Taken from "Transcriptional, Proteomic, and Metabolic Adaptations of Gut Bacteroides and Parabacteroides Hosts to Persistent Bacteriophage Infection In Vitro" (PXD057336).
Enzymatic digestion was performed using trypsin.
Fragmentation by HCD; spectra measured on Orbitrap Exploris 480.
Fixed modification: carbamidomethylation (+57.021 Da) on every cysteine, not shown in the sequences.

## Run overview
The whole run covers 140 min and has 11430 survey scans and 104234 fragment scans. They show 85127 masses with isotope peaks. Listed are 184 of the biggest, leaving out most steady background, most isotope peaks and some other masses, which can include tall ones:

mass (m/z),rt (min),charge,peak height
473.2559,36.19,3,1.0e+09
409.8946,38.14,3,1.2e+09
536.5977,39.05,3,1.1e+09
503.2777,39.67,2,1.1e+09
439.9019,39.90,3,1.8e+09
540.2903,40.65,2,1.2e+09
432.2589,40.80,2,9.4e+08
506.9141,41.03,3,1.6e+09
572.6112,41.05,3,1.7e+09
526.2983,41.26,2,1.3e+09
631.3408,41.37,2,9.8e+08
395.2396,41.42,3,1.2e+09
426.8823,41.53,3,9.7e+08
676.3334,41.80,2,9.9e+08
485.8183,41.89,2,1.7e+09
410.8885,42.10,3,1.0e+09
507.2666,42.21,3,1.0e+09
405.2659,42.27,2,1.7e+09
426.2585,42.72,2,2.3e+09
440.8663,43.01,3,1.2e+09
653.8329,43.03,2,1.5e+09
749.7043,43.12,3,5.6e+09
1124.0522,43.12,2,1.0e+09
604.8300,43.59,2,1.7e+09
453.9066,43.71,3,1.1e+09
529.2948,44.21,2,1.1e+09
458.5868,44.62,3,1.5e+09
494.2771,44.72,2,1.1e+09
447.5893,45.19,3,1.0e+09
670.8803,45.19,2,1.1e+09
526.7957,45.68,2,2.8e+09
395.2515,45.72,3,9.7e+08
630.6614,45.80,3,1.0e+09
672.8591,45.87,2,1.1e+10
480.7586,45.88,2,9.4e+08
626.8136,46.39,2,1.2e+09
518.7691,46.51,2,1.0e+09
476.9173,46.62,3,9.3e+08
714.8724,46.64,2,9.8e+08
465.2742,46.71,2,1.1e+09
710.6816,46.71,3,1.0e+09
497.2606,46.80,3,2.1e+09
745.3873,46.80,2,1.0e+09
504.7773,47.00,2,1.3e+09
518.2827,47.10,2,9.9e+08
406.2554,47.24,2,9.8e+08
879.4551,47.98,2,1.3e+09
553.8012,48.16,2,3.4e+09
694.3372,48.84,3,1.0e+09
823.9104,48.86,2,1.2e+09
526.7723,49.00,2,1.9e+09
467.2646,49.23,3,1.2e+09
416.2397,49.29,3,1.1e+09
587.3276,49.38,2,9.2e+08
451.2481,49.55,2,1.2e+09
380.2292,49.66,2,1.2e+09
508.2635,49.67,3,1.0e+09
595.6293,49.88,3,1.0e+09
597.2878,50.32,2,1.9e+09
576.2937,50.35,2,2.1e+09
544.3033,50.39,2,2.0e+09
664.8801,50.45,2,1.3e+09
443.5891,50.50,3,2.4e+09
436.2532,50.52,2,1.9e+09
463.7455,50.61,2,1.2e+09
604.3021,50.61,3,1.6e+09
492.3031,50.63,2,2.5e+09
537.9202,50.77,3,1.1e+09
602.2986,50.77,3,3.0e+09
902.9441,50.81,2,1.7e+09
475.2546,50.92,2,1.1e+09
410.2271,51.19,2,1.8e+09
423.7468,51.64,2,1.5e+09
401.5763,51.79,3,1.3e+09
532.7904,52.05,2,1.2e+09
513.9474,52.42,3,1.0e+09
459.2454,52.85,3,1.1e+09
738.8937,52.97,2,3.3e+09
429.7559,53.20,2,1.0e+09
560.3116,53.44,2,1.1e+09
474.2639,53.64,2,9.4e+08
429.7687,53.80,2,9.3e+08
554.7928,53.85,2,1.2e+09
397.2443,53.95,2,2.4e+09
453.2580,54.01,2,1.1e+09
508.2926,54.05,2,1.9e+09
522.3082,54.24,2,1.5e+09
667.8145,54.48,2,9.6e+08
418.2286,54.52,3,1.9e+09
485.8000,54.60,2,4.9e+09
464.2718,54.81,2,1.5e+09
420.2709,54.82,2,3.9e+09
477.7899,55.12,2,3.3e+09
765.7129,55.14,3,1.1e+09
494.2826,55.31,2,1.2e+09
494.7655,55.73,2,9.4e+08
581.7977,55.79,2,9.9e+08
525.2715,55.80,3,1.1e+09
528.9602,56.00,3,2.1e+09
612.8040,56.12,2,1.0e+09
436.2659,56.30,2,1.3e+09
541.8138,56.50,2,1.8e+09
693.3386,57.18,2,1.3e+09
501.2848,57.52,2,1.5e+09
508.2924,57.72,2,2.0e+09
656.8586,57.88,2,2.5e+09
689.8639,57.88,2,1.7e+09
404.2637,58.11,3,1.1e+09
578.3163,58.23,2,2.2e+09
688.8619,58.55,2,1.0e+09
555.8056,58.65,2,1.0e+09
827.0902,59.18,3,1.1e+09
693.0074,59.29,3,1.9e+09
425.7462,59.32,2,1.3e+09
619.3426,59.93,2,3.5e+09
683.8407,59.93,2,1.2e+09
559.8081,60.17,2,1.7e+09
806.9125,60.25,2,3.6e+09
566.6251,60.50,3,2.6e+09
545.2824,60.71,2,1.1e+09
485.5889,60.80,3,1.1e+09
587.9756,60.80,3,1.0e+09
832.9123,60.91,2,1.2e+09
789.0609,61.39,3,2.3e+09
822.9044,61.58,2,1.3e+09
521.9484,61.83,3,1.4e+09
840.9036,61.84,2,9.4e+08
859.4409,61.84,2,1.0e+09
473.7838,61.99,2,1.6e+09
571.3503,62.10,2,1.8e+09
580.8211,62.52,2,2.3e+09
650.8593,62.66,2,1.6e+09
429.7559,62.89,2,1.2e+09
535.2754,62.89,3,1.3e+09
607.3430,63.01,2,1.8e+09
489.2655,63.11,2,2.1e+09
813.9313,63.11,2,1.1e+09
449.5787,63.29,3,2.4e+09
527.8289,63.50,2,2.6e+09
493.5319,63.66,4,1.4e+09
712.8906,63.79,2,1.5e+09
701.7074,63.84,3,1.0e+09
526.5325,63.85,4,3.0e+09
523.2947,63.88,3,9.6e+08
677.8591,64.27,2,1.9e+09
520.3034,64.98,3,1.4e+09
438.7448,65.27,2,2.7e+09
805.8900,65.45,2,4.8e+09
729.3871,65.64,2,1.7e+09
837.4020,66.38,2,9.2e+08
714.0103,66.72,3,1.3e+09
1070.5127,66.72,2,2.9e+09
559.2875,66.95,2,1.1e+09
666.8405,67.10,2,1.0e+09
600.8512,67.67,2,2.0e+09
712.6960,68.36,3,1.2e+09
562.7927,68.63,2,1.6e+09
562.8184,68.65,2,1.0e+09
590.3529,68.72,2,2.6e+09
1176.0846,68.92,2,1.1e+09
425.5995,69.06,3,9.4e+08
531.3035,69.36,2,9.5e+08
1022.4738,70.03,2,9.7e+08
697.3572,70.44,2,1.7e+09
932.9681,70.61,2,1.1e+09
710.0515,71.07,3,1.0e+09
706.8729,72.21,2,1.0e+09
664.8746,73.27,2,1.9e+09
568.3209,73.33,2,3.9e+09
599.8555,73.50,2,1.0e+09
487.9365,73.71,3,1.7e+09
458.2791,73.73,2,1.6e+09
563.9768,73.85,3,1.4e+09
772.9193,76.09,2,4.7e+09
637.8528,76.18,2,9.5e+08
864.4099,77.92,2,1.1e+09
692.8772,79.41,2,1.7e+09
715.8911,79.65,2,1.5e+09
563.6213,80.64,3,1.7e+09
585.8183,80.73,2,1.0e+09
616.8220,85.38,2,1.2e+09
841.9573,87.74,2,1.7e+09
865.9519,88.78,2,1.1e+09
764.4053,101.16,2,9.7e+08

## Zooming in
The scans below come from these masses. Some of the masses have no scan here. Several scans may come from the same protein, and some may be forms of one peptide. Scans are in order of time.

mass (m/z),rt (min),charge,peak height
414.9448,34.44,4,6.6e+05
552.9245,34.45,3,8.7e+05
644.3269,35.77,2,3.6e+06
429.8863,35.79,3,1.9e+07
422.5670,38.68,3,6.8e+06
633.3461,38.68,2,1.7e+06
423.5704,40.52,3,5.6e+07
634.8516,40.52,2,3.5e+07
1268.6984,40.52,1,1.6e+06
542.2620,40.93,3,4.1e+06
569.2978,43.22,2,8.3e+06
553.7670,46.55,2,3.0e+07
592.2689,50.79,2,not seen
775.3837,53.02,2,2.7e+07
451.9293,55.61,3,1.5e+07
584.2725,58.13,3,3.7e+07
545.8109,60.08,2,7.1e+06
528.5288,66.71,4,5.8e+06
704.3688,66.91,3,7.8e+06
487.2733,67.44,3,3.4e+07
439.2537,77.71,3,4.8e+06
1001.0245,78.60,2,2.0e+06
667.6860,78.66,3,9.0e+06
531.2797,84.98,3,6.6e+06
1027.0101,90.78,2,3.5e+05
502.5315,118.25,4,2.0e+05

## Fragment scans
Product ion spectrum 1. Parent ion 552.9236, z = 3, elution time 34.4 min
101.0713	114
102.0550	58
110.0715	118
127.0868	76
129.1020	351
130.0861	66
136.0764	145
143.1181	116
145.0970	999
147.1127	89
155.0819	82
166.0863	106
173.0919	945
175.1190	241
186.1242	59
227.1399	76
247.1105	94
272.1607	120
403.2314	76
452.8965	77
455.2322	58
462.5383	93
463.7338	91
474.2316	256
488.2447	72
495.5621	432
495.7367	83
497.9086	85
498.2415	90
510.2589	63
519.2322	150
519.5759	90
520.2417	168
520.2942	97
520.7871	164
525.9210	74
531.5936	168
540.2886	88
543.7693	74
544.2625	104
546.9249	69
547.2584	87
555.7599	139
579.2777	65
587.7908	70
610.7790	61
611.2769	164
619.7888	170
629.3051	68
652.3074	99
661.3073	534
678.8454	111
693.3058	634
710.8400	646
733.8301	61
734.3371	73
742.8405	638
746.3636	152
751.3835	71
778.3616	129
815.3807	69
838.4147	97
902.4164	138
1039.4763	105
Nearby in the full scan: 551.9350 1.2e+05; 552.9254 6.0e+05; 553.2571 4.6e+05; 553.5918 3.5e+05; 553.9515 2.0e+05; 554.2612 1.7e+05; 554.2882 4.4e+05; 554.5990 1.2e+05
What it could be:
1. TAVM(ox)QAHSAGM(ox)HLDR, 99%
From: Class I SAM-dependent rRNA methyltransferase (DWZ32_06585, A0AB37MG12, Bacteroides intestinalis)
Assignments: y1 175.1190, y3 403.2314, y4 540.2886, y7 815.3807, y8 902.4164, y9 1039.4763, y9++ 520.2417, y10++ 555.7599, y11++ 619.7888, y12++ 693.3058, y12+++ 462.5383, y13++ 742.8405, y13+++ 495.5621, y14++ 778.3616, b2 173.0919, b3 272.1607, b5 547.2584, y7-CH4SO 751.3835, y8-CH4SO 838.4147, y9-CH4SO++ 488.2447, y11-CH4SO++ 587.7908, y11-H2O++ 610.7790, y11-NH3++ 611.2769, y12-CH4SO++ 661.3073, y13-CH4SO++ 710.8400, y13-H2O++ 733.8301, y14-CH4SO++ 746.3636, b2-H2O 155.0819, a2 145.0970, p-CH4SO+++ 531.5936, p-H2O+++ 546.9249, internal VM(ox) 247.1105, immonium Q 101.0713, immonium H 110.0715, y13-H2O++ isotope 734.3371

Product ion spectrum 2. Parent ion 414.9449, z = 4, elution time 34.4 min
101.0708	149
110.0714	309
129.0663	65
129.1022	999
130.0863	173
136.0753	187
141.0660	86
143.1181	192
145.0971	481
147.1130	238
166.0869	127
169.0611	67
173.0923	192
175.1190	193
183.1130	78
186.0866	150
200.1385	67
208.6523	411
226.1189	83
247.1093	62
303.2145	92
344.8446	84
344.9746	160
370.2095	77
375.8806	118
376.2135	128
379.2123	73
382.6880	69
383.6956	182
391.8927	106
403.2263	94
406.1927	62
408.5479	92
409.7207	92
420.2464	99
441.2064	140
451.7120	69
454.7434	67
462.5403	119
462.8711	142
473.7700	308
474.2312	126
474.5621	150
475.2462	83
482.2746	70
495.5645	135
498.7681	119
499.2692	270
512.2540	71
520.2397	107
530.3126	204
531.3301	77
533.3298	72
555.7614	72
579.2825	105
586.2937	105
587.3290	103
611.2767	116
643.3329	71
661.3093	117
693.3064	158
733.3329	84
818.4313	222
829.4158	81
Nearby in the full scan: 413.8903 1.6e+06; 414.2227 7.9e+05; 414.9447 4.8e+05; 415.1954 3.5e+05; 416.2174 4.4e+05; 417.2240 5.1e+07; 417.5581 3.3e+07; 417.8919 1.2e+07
Same neutral mass as scan 1, in a different charge state and at about the same time. Shared peaks include scan 1's b2, y1, y3, y9++, y10++, y12++, y12+++ and y13+++.
What it could be:
1. TAVM(ox)QAHSAGM(ox)HLDR, 99%
From: Class I SAM-dependent rRNA methyltransferase (DWZ32_06585, A0AB37MG12, Bacteroides intestinalis)
Assignments: y1 175.1190, y3 403.2263, y8++ 451.7120, y9++ 520.2397, y10++ 555.7614, y12++ 693.3064, y12+++ 462.5403, y13+++ 495.5645, b2 173.0923, y11-NH3++ 611.2767, y12-CH4SO++ 661.3093, a2 145.0971, immonium Q 101.0708, immonium H 110.0714, y12+++ isotope 462.8711

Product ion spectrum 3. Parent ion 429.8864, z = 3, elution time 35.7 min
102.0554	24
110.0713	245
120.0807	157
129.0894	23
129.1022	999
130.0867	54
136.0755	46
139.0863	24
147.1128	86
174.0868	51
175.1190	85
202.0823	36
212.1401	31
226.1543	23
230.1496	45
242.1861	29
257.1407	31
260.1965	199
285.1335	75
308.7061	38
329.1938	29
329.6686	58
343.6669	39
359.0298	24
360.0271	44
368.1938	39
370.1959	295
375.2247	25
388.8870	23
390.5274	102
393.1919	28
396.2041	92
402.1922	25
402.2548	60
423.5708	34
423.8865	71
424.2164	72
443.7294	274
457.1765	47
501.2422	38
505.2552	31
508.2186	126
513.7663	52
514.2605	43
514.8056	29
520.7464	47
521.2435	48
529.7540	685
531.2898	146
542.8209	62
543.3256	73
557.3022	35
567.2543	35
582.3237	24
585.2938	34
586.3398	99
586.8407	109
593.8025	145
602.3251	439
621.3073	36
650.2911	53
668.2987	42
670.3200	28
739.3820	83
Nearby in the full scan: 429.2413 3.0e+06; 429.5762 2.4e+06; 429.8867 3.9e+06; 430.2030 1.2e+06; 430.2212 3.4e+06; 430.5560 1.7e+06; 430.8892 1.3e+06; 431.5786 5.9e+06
What it could be:
1. TKGDFHAENIR, 99%
From: UDP-N-acetylmuramate--L-alanine ligase (murC, A0AB37M936, Bacteroides intestinalis)
Assignments: y1 175.1190, y4 531.2898, y5 602.3251, y6 739.3820, y6++ 370.1959, y7++ 443.7294, y8++ 501.2422, y9++ 529.7540, y10++ 593.8025, y10+++ 396.2041, b2 230.1496, b6++ 343.6669, y4-NH3 514.2605, y4-H2O++ 257.1407, y5-NH3 585.2938, y9-H2O++ 520.7464, y9-NH3++ 521.2435, b2-H2O 212.1401, p-H2O+++ 423.8865, internal FH 285.1335, immonium E 102.0554, immonium H 110.0713, immonium F 120.0807
Further peaks fit a co-eluting peptide: AGHTEATIDM(ox)AR [z=3] - y3 393.1919, y4 508.2186, b6 567.2543, b7 668.2987

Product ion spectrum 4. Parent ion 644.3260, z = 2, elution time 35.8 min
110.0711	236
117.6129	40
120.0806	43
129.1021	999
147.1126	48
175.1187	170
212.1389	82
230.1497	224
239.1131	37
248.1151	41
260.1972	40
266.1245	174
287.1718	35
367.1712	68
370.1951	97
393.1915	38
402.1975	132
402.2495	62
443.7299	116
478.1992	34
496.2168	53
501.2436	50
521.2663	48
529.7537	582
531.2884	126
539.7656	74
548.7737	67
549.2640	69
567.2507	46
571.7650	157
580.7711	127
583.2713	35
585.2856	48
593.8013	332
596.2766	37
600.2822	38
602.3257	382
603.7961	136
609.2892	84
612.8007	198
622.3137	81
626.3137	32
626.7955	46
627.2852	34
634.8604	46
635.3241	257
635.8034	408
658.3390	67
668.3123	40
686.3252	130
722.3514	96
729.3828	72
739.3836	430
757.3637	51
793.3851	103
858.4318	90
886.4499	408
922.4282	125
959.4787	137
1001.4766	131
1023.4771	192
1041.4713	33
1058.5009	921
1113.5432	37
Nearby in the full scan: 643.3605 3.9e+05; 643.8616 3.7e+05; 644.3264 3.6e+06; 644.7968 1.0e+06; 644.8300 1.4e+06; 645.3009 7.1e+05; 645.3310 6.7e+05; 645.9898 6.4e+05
The same neutral mass as scan 3, at another charge and at about the same time. Shared peaks include that scan's y4, y5, y6, y6++, y7++, y8++, y9++ and y10++.
What it could be:
1. TKGDFHAENIR, 99%
From: UDP-N-acetylmuramate--L-alanine ligase (murC, A0AB37M936, Bacteroides intestinalis)
Assignments: y1 175.1187, y3 402.2495, y4 531.2884, y5 602.3257, y6 739.3836, y6++ 370.1951, y7 886.4499, y7++ 443.7299, y8 1001.4766, y8++ 501.2436, y9 1058.5009, y9++ 529.7537, y10++ 593.8013, b2 230.1497, b3 287.1718, b4 402.1975, b5 549.2640, b6 686.3252, b7 757.3637, y6-NH3 722.3514, y9-NH3 1041.4713, y10-NH3++ 585.2856, b2-H2O 212.1389, b6-H2O 668.3123, p-H2O++ 635.3241, immonium H 110.0711, immonium F 120.0806
Further peaks fit a co-eluting peptide: AGHTEATIDM(ox)AR [z=2] - b3 266.1245, b4 367.1712, y3 393.1915, b5 496.2168, b6 567.2507, y7 793.3851, y8 922.4282, y9 1023.4771

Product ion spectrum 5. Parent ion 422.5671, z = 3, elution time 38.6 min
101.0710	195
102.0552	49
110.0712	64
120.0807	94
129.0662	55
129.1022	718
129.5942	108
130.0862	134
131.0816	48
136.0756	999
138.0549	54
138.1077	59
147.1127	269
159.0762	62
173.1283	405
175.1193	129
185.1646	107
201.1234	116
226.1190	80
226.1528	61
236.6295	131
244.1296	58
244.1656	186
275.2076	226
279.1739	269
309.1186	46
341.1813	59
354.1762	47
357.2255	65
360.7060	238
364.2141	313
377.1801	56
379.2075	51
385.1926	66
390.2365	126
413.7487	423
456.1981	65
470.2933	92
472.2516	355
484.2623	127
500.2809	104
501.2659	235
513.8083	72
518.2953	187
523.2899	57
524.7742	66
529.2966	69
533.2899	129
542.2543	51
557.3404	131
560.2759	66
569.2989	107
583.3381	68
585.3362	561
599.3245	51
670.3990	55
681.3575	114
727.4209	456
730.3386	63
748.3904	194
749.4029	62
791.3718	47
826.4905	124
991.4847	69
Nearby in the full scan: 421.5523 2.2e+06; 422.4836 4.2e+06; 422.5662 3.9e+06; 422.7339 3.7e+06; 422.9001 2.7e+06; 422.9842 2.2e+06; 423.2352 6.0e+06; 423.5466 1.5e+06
What it could be:
1. SIRDLYQDKK, 99%
From: UDP-N-acetylmuramate--L-alanine ligase (murC, A0AB37M936, Bacteroides intestinalis)
Assignments: y1 147.1127, y2 275.2076, y2++ 138.1077, y3 390.2365, y4 518.2953, y5 681.3575, y5++ 341.1813, y8++ 533.2899, b2 201.1234, b3 357.2255, b4 472.2516, b4++ 236.6295, b5 585.3362, b8 991.4847, y1-H2O 129.1022, y1-NH3 130.0862, y2-NH3++ 129.5942, y4-H2O 500.2809, y4-NH3 501.2659, y8-NH3++ 524.7742, a2 173.1283, a5 557.3404, internal DK 244.1296, immonium Q 101.0710, immonium Y 136.0756

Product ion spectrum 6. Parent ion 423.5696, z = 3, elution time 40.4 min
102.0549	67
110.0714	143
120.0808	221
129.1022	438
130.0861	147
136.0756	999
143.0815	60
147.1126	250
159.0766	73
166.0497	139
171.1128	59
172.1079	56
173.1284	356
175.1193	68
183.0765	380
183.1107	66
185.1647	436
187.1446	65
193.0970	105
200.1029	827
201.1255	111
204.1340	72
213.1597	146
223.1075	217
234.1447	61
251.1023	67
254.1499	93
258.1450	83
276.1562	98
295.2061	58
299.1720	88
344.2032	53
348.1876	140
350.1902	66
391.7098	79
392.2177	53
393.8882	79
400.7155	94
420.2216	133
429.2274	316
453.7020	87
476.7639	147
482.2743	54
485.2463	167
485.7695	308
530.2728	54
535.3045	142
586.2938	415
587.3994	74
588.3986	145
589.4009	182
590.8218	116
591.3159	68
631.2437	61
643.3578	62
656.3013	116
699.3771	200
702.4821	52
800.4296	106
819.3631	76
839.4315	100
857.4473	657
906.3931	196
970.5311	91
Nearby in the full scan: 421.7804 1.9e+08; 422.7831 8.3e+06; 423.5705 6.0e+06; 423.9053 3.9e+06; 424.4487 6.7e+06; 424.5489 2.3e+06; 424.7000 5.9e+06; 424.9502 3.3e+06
What it could be:
1. AQVLGTITHNSK, 99%
From: UDP-N-acetylmuramate--L-alanine ligase (murC, A0AB37M936, Bacteroides intestinalis)
Assignments: y1 147.1126, y2 234.1447, y3 348.1876, y4 485.2463, y5 586.2938, y6 699.3771, y6++ 350.1902, y7 800.4296, y7++ 400.7155, y8 857.4473, y8++ 429.2274, y9 970.5311, y9++ 485.7695, y10++ 535.3045, b2 200.1029, b3 299.1720, y1-H2O 129.1022, y1-NH3 130.0861, y7-H2O++ 391.7098, y8-H2O 839.4315, y8-H2O++ 420.2216, y9-H2O++ 476.7639, y11-NH3++ 590.8218, b2-NH3 183.0765, a2 172.1079, internal GT 159.0766, internal LG 171.1128, internal VL-CO 185.1647, internal VL 213.1597, immonium H 110.0714

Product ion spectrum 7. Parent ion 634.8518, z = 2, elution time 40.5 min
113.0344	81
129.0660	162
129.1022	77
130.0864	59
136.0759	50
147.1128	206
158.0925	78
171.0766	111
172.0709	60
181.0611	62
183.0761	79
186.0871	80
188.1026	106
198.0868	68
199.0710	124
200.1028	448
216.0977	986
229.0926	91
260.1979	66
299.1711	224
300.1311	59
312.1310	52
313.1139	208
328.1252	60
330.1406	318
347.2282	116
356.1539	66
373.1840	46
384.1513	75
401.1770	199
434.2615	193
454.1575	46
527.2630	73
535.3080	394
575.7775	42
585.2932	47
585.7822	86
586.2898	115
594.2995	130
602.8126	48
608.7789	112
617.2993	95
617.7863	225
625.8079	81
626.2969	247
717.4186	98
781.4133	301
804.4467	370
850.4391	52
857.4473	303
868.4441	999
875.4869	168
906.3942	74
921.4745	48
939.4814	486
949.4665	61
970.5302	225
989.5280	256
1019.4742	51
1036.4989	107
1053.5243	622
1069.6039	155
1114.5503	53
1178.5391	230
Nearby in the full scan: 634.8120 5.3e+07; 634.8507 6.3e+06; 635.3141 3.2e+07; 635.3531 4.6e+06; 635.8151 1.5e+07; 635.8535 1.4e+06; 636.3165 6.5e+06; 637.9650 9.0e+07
Same neutral mass as scan 6, in a different charge state and at about the same time. The peaks in common include scan 6's b2, b3, y1, y5, y8, y9 and y10++.
What it could be:
1. AQVLGTITHNSK, 90%
From: UDP-N-acetylmuramate--L-alanine ligase (murC, A0AB37M936, Bacteroides intestinalis)
Assignments: y1 147.1128, y5 586.2898, y8 857.4473, y9 970.5302, y10 1069.6039, y10++ 535.3080, b2 200.1028, b3 299.1711, y1-H2O 129.1022, y1-NH3 130.0864, b2-NH3 183.0761
Further peaks fit a co-eluting peptide: TNNASM(ox)VTSSLK [z=2] - b2 216.0977, y2 260.1979, b3 330.1406, y3 347.2282, b4 401.1770, y4 434.2615, y7 781.4133, y8 868.4441, y9 939.4814, y10 1053.5243

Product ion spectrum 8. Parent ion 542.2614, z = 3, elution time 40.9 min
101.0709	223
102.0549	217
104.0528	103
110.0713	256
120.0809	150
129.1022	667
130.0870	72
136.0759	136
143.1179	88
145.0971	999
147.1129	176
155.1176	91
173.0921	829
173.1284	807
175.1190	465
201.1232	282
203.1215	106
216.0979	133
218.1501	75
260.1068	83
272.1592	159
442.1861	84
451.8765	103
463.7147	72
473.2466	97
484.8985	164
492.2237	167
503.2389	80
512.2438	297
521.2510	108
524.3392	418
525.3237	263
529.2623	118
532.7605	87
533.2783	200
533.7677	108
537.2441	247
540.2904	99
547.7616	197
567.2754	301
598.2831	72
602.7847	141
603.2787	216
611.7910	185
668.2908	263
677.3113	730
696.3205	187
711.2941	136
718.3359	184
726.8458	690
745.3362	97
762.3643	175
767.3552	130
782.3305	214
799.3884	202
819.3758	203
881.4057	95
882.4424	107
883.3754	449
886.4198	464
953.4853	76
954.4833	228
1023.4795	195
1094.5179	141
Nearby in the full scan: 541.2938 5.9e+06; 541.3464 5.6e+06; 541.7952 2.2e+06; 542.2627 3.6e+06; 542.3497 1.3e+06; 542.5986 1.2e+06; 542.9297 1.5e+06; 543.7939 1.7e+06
Against scan 1, this peptide measures about 31.99 Da lighter. The peaks in common include that scan's b2, b3, y1 and y4. Shifted by that mass, divided by the ion's charge: that scan's y12++ to 677.3113, y12+++ to 451.8765, y13++ to 726.8458, y13+++ to 484.8985, y14++ to 762.3643.
What it could be:
1. TAVMQAHSAGMHLDR, 99%
From: Class I SAM-dependent rRNA methyltransferase (DWZ32_06585, A0AB37MG12, Bacteroides intestinalis)
Assignments: y1 175.1190, y4 540.2904, y7 799.3884, y8 886.4198, y9 1023.4795, y9++ 512.2438, y10 1094.5179, y10++ 547.7616, y11++ 611.7910, y12++ 677.3113, y12+++ 451.8765, y13++ 726.8458, y13+++ 484.8985, y14++ 762.3643, b2 173.0921, b3 272.1592, y9-H2O++ 503.2389, y11-H2O++ 602.7847, y11-NH3++ 603.2787, y13-NH3++ 718.3359, a2 145.0971, internal SAG 216.0979, internal MQ 260.1068, immonium Q 101.0709, immonium M 104.0528, immonium H 110.0713
Further peaks fit a co-eluting peptide: DKGDLSENAEYDAAK [z=3] - y1 147.1129, y2 218.1501, b5 529.2623, y5 567.2754, y6 696.3205, b7 745.3362, y7 767.3552, y8 881.4057

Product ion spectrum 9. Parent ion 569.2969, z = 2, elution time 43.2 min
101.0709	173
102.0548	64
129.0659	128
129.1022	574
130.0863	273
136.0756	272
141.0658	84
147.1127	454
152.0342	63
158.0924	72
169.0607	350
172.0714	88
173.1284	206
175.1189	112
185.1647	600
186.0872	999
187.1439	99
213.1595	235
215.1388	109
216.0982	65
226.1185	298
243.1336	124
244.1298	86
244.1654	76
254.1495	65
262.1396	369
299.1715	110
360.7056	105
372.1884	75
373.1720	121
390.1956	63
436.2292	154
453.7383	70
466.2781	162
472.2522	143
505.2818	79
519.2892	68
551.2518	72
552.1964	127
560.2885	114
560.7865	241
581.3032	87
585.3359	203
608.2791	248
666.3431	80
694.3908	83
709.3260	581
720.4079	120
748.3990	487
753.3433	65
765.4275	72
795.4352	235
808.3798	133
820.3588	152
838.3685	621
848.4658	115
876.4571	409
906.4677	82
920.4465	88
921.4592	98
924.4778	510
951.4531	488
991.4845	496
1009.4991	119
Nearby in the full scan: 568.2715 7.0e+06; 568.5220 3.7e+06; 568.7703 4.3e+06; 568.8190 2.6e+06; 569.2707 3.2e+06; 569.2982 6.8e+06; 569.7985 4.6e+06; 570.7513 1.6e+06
Relative to scan 5, the neutral mass is about 128.10 Da lighter. Recurring here: scan 5's b4, b5, b8 and y1. Moved by the same mass: scan 5's y3 to 262.1396 (y2 here), y4 to 390.1956 (y3 here).
What it could be:
1. SIRDLYQDK, 99%
From: UDP-N-acetylmuramate--L-alanine ligase (murC, A0AB37M936, Bacteroides intestinalis)
Assignments: y1 147.1127, y2 262.1396, y3 390.1956, y5 666.3431, b4 472.2522, b5 585.3359, b6 748.3990, b7 876.4571, b8 991.4845, y1-H2O 129.1022, y1-NH3 130.0863, y2-H2O 244.1298, y3-H2O 372.1884, y3-NH3 373.1720, y7-NH3 920.4465, a2 173.1284, a6 720.4079, a7 848.4658, p-H2O++ 560.2885, p-NH3++ 560.7865, immonium Q 101.0709, immonium Y 136.0756
Further peaks fit a co-eluting peptide: GQIETGDNFR [z=2] - y1 175.1189, b2 186.0872, b3 299.1715, y3 436.2292, y5 608.2791, y6 709.3260, y7 838.3685, y8 951.4531

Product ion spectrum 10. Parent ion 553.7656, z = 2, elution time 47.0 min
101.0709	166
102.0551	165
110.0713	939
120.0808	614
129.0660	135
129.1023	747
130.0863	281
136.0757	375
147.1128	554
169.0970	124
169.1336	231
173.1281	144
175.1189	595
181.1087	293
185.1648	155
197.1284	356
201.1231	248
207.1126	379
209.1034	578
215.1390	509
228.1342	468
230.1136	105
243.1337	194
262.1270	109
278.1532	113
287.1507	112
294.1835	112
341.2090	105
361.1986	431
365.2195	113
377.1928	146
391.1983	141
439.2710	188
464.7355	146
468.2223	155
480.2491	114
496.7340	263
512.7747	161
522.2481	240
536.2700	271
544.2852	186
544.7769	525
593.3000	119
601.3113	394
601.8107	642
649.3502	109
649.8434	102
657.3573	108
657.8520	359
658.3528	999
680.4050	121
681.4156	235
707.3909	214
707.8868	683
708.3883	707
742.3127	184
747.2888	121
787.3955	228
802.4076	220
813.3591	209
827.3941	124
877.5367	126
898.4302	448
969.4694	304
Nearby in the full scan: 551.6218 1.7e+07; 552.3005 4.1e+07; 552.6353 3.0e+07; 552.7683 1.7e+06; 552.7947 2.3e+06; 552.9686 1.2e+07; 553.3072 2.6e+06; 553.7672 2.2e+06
What it could be:
1. HAAFAEDAFK, 99%
From: Class I SAM-dependent rRNA methyltransferase (DWZ32_06585, A0AB37MG12, Bacteroides intestinalis)
Assignments: y1 147.1128, y2 294.1835, y3 365.2195, y4 480.2491, y7 827.3941, y8 898.4302, y9 969.4694, b2 209.1034, b7 742.3127, b8 813.3591, y1-H2O 129.1023, y1-NH3 130.0863, b3-H2O 262.1270, a2 181.1087, immonium E 102.0551, immonium H 110.0713, immonium F 120.0808

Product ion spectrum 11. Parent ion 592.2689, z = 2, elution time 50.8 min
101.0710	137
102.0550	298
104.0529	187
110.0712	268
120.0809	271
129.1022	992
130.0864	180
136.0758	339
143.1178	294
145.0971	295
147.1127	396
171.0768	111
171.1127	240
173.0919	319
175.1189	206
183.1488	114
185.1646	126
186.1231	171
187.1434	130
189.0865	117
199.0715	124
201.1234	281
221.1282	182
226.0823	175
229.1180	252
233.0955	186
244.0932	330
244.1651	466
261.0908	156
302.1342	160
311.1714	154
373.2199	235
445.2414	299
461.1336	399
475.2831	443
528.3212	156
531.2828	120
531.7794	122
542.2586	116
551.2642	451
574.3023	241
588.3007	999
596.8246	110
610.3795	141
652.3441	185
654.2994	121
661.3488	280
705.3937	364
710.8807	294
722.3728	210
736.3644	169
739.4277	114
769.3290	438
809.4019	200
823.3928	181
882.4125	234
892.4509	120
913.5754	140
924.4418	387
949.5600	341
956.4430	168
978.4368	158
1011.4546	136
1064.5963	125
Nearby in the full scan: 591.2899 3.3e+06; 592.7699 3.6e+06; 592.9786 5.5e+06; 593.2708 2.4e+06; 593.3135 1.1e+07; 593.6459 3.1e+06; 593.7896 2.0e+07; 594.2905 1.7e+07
What it could be:
1. ESDM(ox)LFSNPK, 90%
From: HIT-like protein (BILFYP9_00648, A0A6N2RGM8, Bacteroides intestinalis)
Assignments: y1 147.1127, y2 244.1651, y4 445.2414, y6 705.3937, y1-H2O 129.1022, y1-NH3 130.0864, y5-H2O 574.3023, b2-H2O 199.0715, b4-H2O 461.1336, a1 102.0550, a2 189.0865, immonium M 104.0529, immonium F 120.0809

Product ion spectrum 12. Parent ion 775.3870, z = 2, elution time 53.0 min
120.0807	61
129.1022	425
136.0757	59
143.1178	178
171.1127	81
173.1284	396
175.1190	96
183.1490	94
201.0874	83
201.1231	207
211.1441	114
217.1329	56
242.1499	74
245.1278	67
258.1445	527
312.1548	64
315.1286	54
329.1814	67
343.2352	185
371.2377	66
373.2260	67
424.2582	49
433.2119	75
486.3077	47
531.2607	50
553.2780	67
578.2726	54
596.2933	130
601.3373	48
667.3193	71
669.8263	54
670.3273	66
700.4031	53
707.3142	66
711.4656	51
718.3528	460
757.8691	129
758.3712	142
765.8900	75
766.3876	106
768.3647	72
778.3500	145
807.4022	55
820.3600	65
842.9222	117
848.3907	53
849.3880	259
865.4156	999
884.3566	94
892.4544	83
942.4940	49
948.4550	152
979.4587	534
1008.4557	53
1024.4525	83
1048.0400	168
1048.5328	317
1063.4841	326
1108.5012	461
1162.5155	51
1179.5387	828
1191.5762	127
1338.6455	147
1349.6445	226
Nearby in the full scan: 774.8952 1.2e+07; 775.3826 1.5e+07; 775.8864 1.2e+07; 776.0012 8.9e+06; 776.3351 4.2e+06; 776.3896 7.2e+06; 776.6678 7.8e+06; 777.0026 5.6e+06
What it could be:
1. SIGIAENPTNNTYR, 99%
From: Class I SAM-dependent rRNA methyltransferase (DWZ32_06585, A0AB37MG12, Bacteroides intestinalis)
Assignments: y1 175.1190, y4 553.2780, y5 667.3193, y6 768.3647, y7 865.4156, y7++ 433.2119, y8 979.4587, y9 1108.5012, y10 1179.5387, y12 1349.6445, b2 201.1231, b3 258.1445, y7-NH3 848.3907, y10-NH3 1162.5155, b5-H2O 424.2582, a2 173.1284, internal IG-CO 143.1178, internal IG 171.1127, internal AE 201.0874, internal GIA 242.1499, internal AEN 315.1286, immonium Y 136.0757
Further peaks fit a co-eluting peptide: IPFKDVAAECGVSR [z=2] - b2 211.1441, b4 486.3077, y5 578.2726, b5 601.3373, b6 700.4031, y6 707.3142, y7 778.3500, y8 849.3880, y9 948.4550, y10 1063.4841, y11 1191.5762, y12 1338.6455

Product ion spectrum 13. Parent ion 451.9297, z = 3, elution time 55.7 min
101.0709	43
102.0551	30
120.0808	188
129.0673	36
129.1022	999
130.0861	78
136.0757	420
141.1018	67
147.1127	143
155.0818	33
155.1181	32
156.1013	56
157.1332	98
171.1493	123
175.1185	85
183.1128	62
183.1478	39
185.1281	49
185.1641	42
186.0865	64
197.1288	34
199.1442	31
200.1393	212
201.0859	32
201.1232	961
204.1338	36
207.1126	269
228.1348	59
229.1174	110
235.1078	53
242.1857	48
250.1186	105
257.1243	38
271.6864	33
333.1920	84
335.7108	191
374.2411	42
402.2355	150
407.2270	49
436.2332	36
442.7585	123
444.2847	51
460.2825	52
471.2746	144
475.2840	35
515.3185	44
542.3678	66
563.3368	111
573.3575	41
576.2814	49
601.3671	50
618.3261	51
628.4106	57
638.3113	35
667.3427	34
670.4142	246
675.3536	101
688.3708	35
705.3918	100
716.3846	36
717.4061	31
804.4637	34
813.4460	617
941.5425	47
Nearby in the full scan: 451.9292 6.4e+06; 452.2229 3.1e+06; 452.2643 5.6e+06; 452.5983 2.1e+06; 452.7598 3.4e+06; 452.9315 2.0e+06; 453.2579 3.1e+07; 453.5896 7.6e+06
What it could be:
1. DIALKPDVQAGVK, 99%
From: UDP-N-acetylmuramate--L-alanine ligase (murC, A0AB37M936, Bacteroides intestinalis)
Assignments: y1 147.1127, y4 374.2411, y6 601.3671, y8 813.4460, y8++ 407.2270, y9 941.5425, y9++ 471.2746, y11++ 563.3368, b2 229.1174, y1-H2O 129.1022, y1-NH3 130.0861, a2 201.1232, internal AGV 228.1348, internal QAG 257.1243, immonium Q 101.0709

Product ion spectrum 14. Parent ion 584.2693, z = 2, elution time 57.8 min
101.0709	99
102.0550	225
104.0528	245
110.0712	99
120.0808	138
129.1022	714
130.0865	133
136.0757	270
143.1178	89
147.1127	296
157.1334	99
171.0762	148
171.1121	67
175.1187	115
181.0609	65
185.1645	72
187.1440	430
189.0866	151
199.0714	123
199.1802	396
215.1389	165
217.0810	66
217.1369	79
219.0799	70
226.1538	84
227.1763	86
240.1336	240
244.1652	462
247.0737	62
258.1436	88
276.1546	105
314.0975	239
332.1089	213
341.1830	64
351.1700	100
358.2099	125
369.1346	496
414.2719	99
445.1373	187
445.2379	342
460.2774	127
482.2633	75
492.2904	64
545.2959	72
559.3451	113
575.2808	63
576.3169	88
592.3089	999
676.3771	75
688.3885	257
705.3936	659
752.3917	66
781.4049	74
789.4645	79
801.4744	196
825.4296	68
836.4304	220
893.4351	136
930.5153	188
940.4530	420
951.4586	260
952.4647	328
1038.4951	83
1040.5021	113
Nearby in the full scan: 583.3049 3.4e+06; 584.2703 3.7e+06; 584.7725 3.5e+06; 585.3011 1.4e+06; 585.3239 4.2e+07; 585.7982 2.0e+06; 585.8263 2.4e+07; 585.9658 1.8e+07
Relative to scan 11, the neutral mass is about 16.00 Da lighter. Shared peaks include that scan's y1, y2, y4 and y6.
What it could be:
1. ESDMLFSNPK, 99%
From: HIT-like protein (BILFYP9_00648, A0A6N2RGM8, Bacteroides intestinalis)
Assignments: y1 147.1127, y2 244.1652, y3 358.2099, y4 445.2379, y5 592.3089, y6 705.3936, y7 836.4304, y8 951.4586, y9 1038.4951, b2 217.0810, b3 332.1089, y1-H2O 129.1022, y1-NH3 130.0865, y2-H2O 226.1538, y3-NH3 341.1830, y5-NH3 575.2808, b2-H2O 199.0714, b3-H2O 314.0975, b4-H2O 445.1373, a1 102.0550, a2 189.0866, internal DM-CO 219.0799, internal DM 247.0737, immonium M 104.0528, immonium F 120.0808

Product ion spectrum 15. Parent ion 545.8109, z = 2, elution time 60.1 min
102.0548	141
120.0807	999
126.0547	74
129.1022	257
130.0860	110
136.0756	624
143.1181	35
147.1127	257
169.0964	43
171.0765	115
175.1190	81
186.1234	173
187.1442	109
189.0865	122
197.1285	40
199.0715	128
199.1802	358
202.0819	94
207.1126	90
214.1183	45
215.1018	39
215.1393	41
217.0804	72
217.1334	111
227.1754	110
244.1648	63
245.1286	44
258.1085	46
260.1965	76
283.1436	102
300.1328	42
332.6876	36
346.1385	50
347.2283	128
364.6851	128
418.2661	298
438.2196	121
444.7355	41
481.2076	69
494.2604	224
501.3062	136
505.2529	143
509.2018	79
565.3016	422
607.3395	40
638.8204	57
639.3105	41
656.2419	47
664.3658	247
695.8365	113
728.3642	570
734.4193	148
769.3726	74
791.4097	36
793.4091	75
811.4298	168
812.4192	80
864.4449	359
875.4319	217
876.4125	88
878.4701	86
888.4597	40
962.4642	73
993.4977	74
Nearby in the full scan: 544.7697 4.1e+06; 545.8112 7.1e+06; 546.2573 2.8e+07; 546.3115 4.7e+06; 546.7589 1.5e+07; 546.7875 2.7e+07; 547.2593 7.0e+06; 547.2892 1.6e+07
What it could be:
1. IIAGEIPSYK, 98%
From: HIT-like protein (BILFYP9_00648, A0A6N2RGM8, Bacteroides intestinalis)
Assignments: y1 147.1127, y4 494.2604, y5 607.3395, y7 793.4091, y8 864.4449, b2 227.1754, y1-H2O 129.1022, y1-NH3 130.0860, a2 199.1802, internal AGE 258.1085, immonium E 102.0548, immonium Y 136.0756
Further peaks fit a co-eluting peptide: ESFYM(ox)ASLK [z=2] - b2 217.0804, y2 260.1965, y3 347.2283, y4 418.2661, y5 565.3016, y6 728.3642, y7 875.4319, y8 962.4642

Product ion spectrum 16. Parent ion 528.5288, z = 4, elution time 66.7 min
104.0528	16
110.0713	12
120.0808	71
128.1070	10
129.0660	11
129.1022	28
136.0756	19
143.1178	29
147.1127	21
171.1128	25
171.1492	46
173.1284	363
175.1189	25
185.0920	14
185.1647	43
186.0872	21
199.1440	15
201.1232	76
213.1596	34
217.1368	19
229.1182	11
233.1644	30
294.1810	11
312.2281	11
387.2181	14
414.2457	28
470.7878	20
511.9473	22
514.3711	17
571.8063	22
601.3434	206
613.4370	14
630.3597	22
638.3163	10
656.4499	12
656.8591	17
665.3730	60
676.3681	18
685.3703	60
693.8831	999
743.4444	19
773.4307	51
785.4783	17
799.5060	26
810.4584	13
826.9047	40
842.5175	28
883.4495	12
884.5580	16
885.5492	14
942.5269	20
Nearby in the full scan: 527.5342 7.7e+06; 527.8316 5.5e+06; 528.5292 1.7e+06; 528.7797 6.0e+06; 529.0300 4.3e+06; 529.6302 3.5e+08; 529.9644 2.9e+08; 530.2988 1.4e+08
What it could be:
1. VVFLSDYAHHPAEIAQSVK, 90%
From: UDP-N-acetylmuramate--L-alanine ligase (murC, A0AB37M936, Bacteroides intestinalis)
Assignments: y1 147.1127, y9 942.5269, y15++ 826.9047, y16++ 883.4495, b2 199.1440, y1-H2O 129.1022, a2 171.1492, immonium H 110.0713, immonium F 120.0808, immonium Y 136.0756

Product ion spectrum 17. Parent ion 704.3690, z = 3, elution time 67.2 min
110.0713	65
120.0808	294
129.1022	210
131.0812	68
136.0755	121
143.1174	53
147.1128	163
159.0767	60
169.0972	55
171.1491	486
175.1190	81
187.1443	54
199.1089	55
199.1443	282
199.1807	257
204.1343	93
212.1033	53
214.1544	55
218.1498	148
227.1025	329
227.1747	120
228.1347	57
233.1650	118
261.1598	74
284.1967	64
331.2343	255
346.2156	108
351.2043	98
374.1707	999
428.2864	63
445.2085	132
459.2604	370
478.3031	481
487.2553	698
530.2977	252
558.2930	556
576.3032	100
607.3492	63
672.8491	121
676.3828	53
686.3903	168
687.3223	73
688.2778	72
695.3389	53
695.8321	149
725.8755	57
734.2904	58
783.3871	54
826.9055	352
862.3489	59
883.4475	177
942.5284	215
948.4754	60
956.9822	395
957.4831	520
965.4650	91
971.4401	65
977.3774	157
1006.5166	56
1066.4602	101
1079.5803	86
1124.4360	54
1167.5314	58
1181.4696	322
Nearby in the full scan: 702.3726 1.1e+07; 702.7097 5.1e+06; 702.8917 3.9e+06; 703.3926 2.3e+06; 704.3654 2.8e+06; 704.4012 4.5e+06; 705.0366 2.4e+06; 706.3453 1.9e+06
Same neutral mass as scan 16, in a different charge state and at about the same time. Recurring here: that scan's b2, y1, y9, y15++ and y16++.
What it could be:
1. VVFLSDYAHHPAEIAQSVK, 99%
From: UDP-N-acetylmuramate--L-alanine ligase (murC, A0AB37M936, Bacteroides intestinalis)
Assignments: y1 147.1128, y9 942.5284, y10 1079.5803, y13++ 725.8755, y14++ 783.3871, y15++ 826.9055, y16++ 883.4475, y17++ 956.9822, y18++ 1006.5166, b2 199.1443, b3 346.2156, y1-H2O 129.1022, y17-NH3++ 948.4754, a2 171.1491, immonium H 110.0713, immonium F 120.0808, immonium Y 136.0755, y17++ isotope 957.4831
Further peaks fit a co-eluting peptide: LLGFDQDEDAER [z=2] - y1 175.1190, b2 227.1747, b3 284.1967, y6 734.2904, y7 862.3489, y8 977.3774, y10 1181.4696

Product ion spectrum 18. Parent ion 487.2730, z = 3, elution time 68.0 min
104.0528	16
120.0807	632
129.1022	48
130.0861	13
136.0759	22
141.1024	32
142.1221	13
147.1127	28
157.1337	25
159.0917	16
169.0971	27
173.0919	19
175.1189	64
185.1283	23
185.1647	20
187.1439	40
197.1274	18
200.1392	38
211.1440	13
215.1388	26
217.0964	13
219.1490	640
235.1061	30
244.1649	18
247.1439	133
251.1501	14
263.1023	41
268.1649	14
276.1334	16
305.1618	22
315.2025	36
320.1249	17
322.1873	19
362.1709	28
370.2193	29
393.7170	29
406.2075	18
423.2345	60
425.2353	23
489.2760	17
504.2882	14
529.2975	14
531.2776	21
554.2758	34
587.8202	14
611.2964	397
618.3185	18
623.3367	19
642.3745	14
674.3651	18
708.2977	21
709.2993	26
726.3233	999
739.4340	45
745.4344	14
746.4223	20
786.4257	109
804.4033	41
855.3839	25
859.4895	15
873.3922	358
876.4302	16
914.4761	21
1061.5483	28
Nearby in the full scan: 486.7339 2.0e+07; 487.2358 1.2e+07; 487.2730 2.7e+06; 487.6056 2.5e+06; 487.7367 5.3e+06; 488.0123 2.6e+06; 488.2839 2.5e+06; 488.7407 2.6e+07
What it could be:
1. ITAIFQPHLYTR, 99%
From: UDP-N-acetylmuramate--L-alanine ligase (murC, A0AB37M936, Bacteroides intestinalis)
Assignments: y1 175.1189, y6 786.4257, y6++ 393.7170, y7 914.4761, y8 1061.5483, y8++ 531.2776, y9++ 587.8202, y10++ 623.3367, b2 215.1388, b2-H2O 197.1274, b3-H2O 268.1649, a2 187.1439, immonium F 120.0807, immonium Y 136.0759
Further peaks fit a co-eluting peptide: VFDGMTFR [z=2] - b2 247.1439, y2 322.1873, b3 362.1709, y3 423.2345, y4 554.2758, y5 611.2964, y6 726.3233, y7 873.3922

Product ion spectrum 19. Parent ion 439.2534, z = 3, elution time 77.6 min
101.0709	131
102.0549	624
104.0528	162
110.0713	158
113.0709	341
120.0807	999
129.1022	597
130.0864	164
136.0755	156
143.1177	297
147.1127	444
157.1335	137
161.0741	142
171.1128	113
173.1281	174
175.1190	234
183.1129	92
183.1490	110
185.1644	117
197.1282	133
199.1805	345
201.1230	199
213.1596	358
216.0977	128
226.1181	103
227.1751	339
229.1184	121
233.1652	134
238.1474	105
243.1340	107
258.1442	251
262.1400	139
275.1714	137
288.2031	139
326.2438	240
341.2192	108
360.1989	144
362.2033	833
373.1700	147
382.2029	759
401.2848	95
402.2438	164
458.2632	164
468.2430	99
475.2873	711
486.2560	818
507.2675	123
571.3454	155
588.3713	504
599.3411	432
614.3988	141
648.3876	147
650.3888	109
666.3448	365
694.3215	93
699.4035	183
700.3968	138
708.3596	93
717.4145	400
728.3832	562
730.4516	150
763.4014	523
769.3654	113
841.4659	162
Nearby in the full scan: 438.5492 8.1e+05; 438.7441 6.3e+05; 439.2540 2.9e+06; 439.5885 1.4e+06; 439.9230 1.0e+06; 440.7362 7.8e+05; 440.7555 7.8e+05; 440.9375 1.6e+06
What it could be:
1. KEDILELLSQK, 99%
From: UDP-N-acetylmuramate--L-alanine ligase (murC, A0AB37M936, Bacteroides intestinalis)
Assignments: y1 147.1127, y2 275.1714, y3 362.2033, y4 475.2873, y4++ 238.1474, y5 588.3713, y6 717.4145, b2 258.1442, b3 373.1700, b4 486.2560, b5 599.3411, b6 728.3832, b7 841.4659, y1-H2O 129.1022, y1-NH3 130.0864, y4-NH3 458.2632, y5-NH3 571.3454, y6-H2O 699.4035, b4-H2O 468.2430, immonium Q 101.0709, immonium E 102.0549

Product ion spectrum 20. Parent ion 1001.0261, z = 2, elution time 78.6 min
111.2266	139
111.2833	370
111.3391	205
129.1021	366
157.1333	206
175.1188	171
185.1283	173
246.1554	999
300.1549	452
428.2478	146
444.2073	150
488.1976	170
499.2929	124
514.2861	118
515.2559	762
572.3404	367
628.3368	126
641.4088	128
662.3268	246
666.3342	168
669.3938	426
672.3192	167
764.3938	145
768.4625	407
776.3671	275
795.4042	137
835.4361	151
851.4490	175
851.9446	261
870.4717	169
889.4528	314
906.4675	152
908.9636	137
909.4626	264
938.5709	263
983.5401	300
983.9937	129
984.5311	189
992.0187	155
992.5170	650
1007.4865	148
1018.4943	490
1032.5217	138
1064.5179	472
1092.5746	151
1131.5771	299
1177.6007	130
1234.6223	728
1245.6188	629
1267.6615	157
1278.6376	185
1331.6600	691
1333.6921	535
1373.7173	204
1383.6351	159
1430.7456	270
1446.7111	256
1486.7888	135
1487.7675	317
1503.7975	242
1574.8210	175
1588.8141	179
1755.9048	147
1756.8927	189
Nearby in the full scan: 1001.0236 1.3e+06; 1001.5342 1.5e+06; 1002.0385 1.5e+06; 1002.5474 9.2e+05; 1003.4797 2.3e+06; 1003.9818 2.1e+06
What it could be:
1. AIDLTNKNIELNFPGDAR, 99%
From: Class I SAM-dependent rRNA methyltransferase (DWZ32_06585, A0AB37MG12, Bacteroides intestinalis)
Assignments: y1 175.1188, y2 246.1554, y5 515.2559, y6 662.3268, y7 776.3671, y8 889.4528, y9 1018.4943, y10 1131.5771, y11 1245.6188, y12 1373.7173, y13 1487.7675, y14 1588.8141, y15++ 851.4490, y16++ 908.9636, b2 185.1283, b3 300.1549, b5 514.2861, b8 870.4717, b13 1486.7888, b16 1755.9048, a2 157.1333, p-H2O++ 992.0187, p-NH3++ 992.5170, internal DLTN 444.2073, y15++ isotope 851.9446, y16++ isotope 909.4626
Further peaks fit a co-eluting peptide: KIADAGIVGLGGACFPTQVK [z=2] - b4 428.2478, y5 572.3404, b7 669.3938, b8 768.4625, b10 938.5709, y10 1064.5179, y11 1177.6007, y12 1234.6223, y13 1333.6921, b15 1430.7456, y15 1503.7975, b18 1756.8927

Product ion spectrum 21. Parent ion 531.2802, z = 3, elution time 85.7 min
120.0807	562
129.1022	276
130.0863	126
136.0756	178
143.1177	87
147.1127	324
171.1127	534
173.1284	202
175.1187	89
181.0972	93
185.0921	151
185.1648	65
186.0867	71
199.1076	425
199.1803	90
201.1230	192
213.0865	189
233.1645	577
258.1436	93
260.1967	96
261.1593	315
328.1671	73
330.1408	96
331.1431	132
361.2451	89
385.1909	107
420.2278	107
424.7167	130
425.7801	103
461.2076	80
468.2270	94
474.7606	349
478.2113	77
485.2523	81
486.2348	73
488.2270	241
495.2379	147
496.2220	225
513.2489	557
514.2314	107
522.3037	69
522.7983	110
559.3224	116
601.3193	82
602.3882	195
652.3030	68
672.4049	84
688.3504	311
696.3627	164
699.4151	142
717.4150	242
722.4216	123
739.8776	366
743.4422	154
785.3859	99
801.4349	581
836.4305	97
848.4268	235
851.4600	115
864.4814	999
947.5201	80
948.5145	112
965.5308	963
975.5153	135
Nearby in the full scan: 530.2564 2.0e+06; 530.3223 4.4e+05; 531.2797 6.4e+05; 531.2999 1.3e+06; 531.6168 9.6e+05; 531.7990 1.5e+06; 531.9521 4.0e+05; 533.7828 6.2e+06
What it could be:
1. LSDEEFKAIAEAIR, 90%
From: HIT-like protein (BILFYP9_00648, A0A6N2RGM8, Bacteroides intestinalis)
Assignments: y1 175.1187, y5 559.3224, y6 672.4049, y7 743.4422, y12++ 696.3627, y13++ 739.8776, b2 201.1230, a2 173.1284, immonium F 120.0807

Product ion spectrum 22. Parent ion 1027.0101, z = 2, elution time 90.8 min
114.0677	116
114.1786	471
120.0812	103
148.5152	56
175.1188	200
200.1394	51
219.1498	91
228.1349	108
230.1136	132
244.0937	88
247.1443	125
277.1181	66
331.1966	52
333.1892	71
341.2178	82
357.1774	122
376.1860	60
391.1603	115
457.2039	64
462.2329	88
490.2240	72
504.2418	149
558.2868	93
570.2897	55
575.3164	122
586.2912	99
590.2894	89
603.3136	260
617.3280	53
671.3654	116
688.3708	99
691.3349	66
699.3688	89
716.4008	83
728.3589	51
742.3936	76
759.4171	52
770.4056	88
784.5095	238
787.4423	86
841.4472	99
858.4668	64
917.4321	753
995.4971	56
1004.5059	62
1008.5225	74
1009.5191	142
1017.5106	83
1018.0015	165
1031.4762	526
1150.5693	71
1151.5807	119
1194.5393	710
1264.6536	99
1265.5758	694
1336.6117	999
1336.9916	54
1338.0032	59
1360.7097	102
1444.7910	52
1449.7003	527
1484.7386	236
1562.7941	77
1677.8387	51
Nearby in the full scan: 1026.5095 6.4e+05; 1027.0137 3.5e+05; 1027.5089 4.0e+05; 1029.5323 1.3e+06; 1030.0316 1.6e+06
What it could be: not identified
Part of the spectrum fits: VFENLLAAYNPETQESAR [z=2] - y1 175.1188, b2 247.1443, y3 333.1892, b3 376.1860, y4 462.2329, y5 590.2894, b5 603.3136, y6 691.3349, b6 716.4008, b8 858.4668, y8 917.4321, y9 1031.4762, y10 1194.5393, y11 1265.5758, y12 1336.6117, y13 1449.7003

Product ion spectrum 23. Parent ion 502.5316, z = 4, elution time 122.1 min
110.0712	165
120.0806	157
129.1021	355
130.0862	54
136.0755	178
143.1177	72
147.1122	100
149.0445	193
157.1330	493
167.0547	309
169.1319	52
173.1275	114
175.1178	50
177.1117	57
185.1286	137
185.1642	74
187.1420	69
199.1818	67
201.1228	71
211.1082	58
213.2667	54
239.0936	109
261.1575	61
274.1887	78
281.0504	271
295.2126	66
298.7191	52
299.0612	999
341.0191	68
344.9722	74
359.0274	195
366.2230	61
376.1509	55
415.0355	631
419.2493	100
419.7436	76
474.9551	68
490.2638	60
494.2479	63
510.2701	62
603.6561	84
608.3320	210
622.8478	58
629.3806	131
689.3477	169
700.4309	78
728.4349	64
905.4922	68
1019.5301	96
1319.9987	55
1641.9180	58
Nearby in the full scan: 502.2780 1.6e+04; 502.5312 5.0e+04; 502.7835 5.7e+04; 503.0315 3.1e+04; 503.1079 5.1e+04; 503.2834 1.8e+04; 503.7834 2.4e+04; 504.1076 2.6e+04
What it could be: no confident match

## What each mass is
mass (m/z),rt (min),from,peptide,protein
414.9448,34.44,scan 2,TAVM(ox)QAHSAGM(ox)HLDR,Class I SAM-dependent rRNA methyltransferase (A0AB37MG12)
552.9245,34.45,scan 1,TAVM(ox)QAHSAGM(ox)HLDR,Class I SAM-dependent rRNA methyltransferase (A0AB37MG12)
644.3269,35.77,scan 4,TKGDFHAENIR,murC
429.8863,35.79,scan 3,TKGDFHAENIR,murC
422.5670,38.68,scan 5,SIRDLYQDKK,murC
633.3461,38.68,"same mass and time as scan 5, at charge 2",SIRDLYQDKK,murC
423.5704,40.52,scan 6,AQVLGTITHNSK,murC
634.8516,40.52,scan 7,AQVLGTITHNSK,murC
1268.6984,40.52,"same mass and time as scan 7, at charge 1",AQVLGTITHNSK,murC
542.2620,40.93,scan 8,TAVMQAHSAGMHLDR,Class I SAM-dependent rRNA methyltransferase (A0AB37MG12)
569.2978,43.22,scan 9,SIRDLYQDK,murC
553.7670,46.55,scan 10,HAAFAEDAFK,Class I SAM-dependent rRNA methyltransferase (A0AB37MG12)
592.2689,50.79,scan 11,ESDM(ox)LFSNPK,HIT-like protein (A0A6N2RGM8)
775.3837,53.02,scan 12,SIGIAENPTNNTYR,Class I SAM-dependent rRNA methyltransferase (A0AB37MG12)
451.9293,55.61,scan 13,DIALKPDVQAGVK,murC
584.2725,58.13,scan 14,ESDMLFSNPK,HIT-like protein (A0A6N2RGM8)
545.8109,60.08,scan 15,IIAGEIPSYK,HIT-like protein (A0A6N2RGM8)
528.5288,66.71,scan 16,VVFLSDYAHHPAEIAQSVK,murC
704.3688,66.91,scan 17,VVFLSDYAHHPAEIAQSVK,murC
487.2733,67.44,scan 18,ITAIFQPHLYTR,murC
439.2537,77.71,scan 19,KEDILELLSQK,murC
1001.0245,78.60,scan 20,AIDLTNKNIELNFPGDAR,Class I SAM-dependent rRNA methyltransferase (A0AB37MG12)
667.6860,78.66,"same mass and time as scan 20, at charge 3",AIDLTNKNIELNFPGDAR,Class I SAM-dependent rRNA methyltransferase (A0AB37MG12)
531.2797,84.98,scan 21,LSDEEFKAIAEAIR,HIT-like protein (A0A6N2RGM8)
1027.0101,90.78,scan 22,unlabelled,-
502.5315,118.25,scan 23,unlabelled,-

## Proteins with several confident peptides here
- Scans 1, 2, 8, 10, 12 and 20: 4 peptides of Class I SAM-dependent rRNA methyltransferase (DWZ32_06585, A0AB37MG12, Bacteroides intestinalis). These scans cover residues 90-103, 123-137 and 255-282 of its 393 residues.
- Scans 3, 4, 5, 6, 7, 9, 13, 16, 17, 18 and 19: 8 peptides of UDP-N-acetylmuramate--L-alanine ligase (murC, A0AB37M936, Bacteroides intestinalis). These scans cover residues 102-113, 225-237, 244-254, 327-367 and 421-431 of its 459 residues.
- Scans 11, 14, 15 and 21: 3 peptides of HIT-like protein (BILFYP9_00648, A0A6N2RGM8, Bacteroides intestinalis). These scans cover residues 20-29, 114-123 and 126-139 of its 142 residues.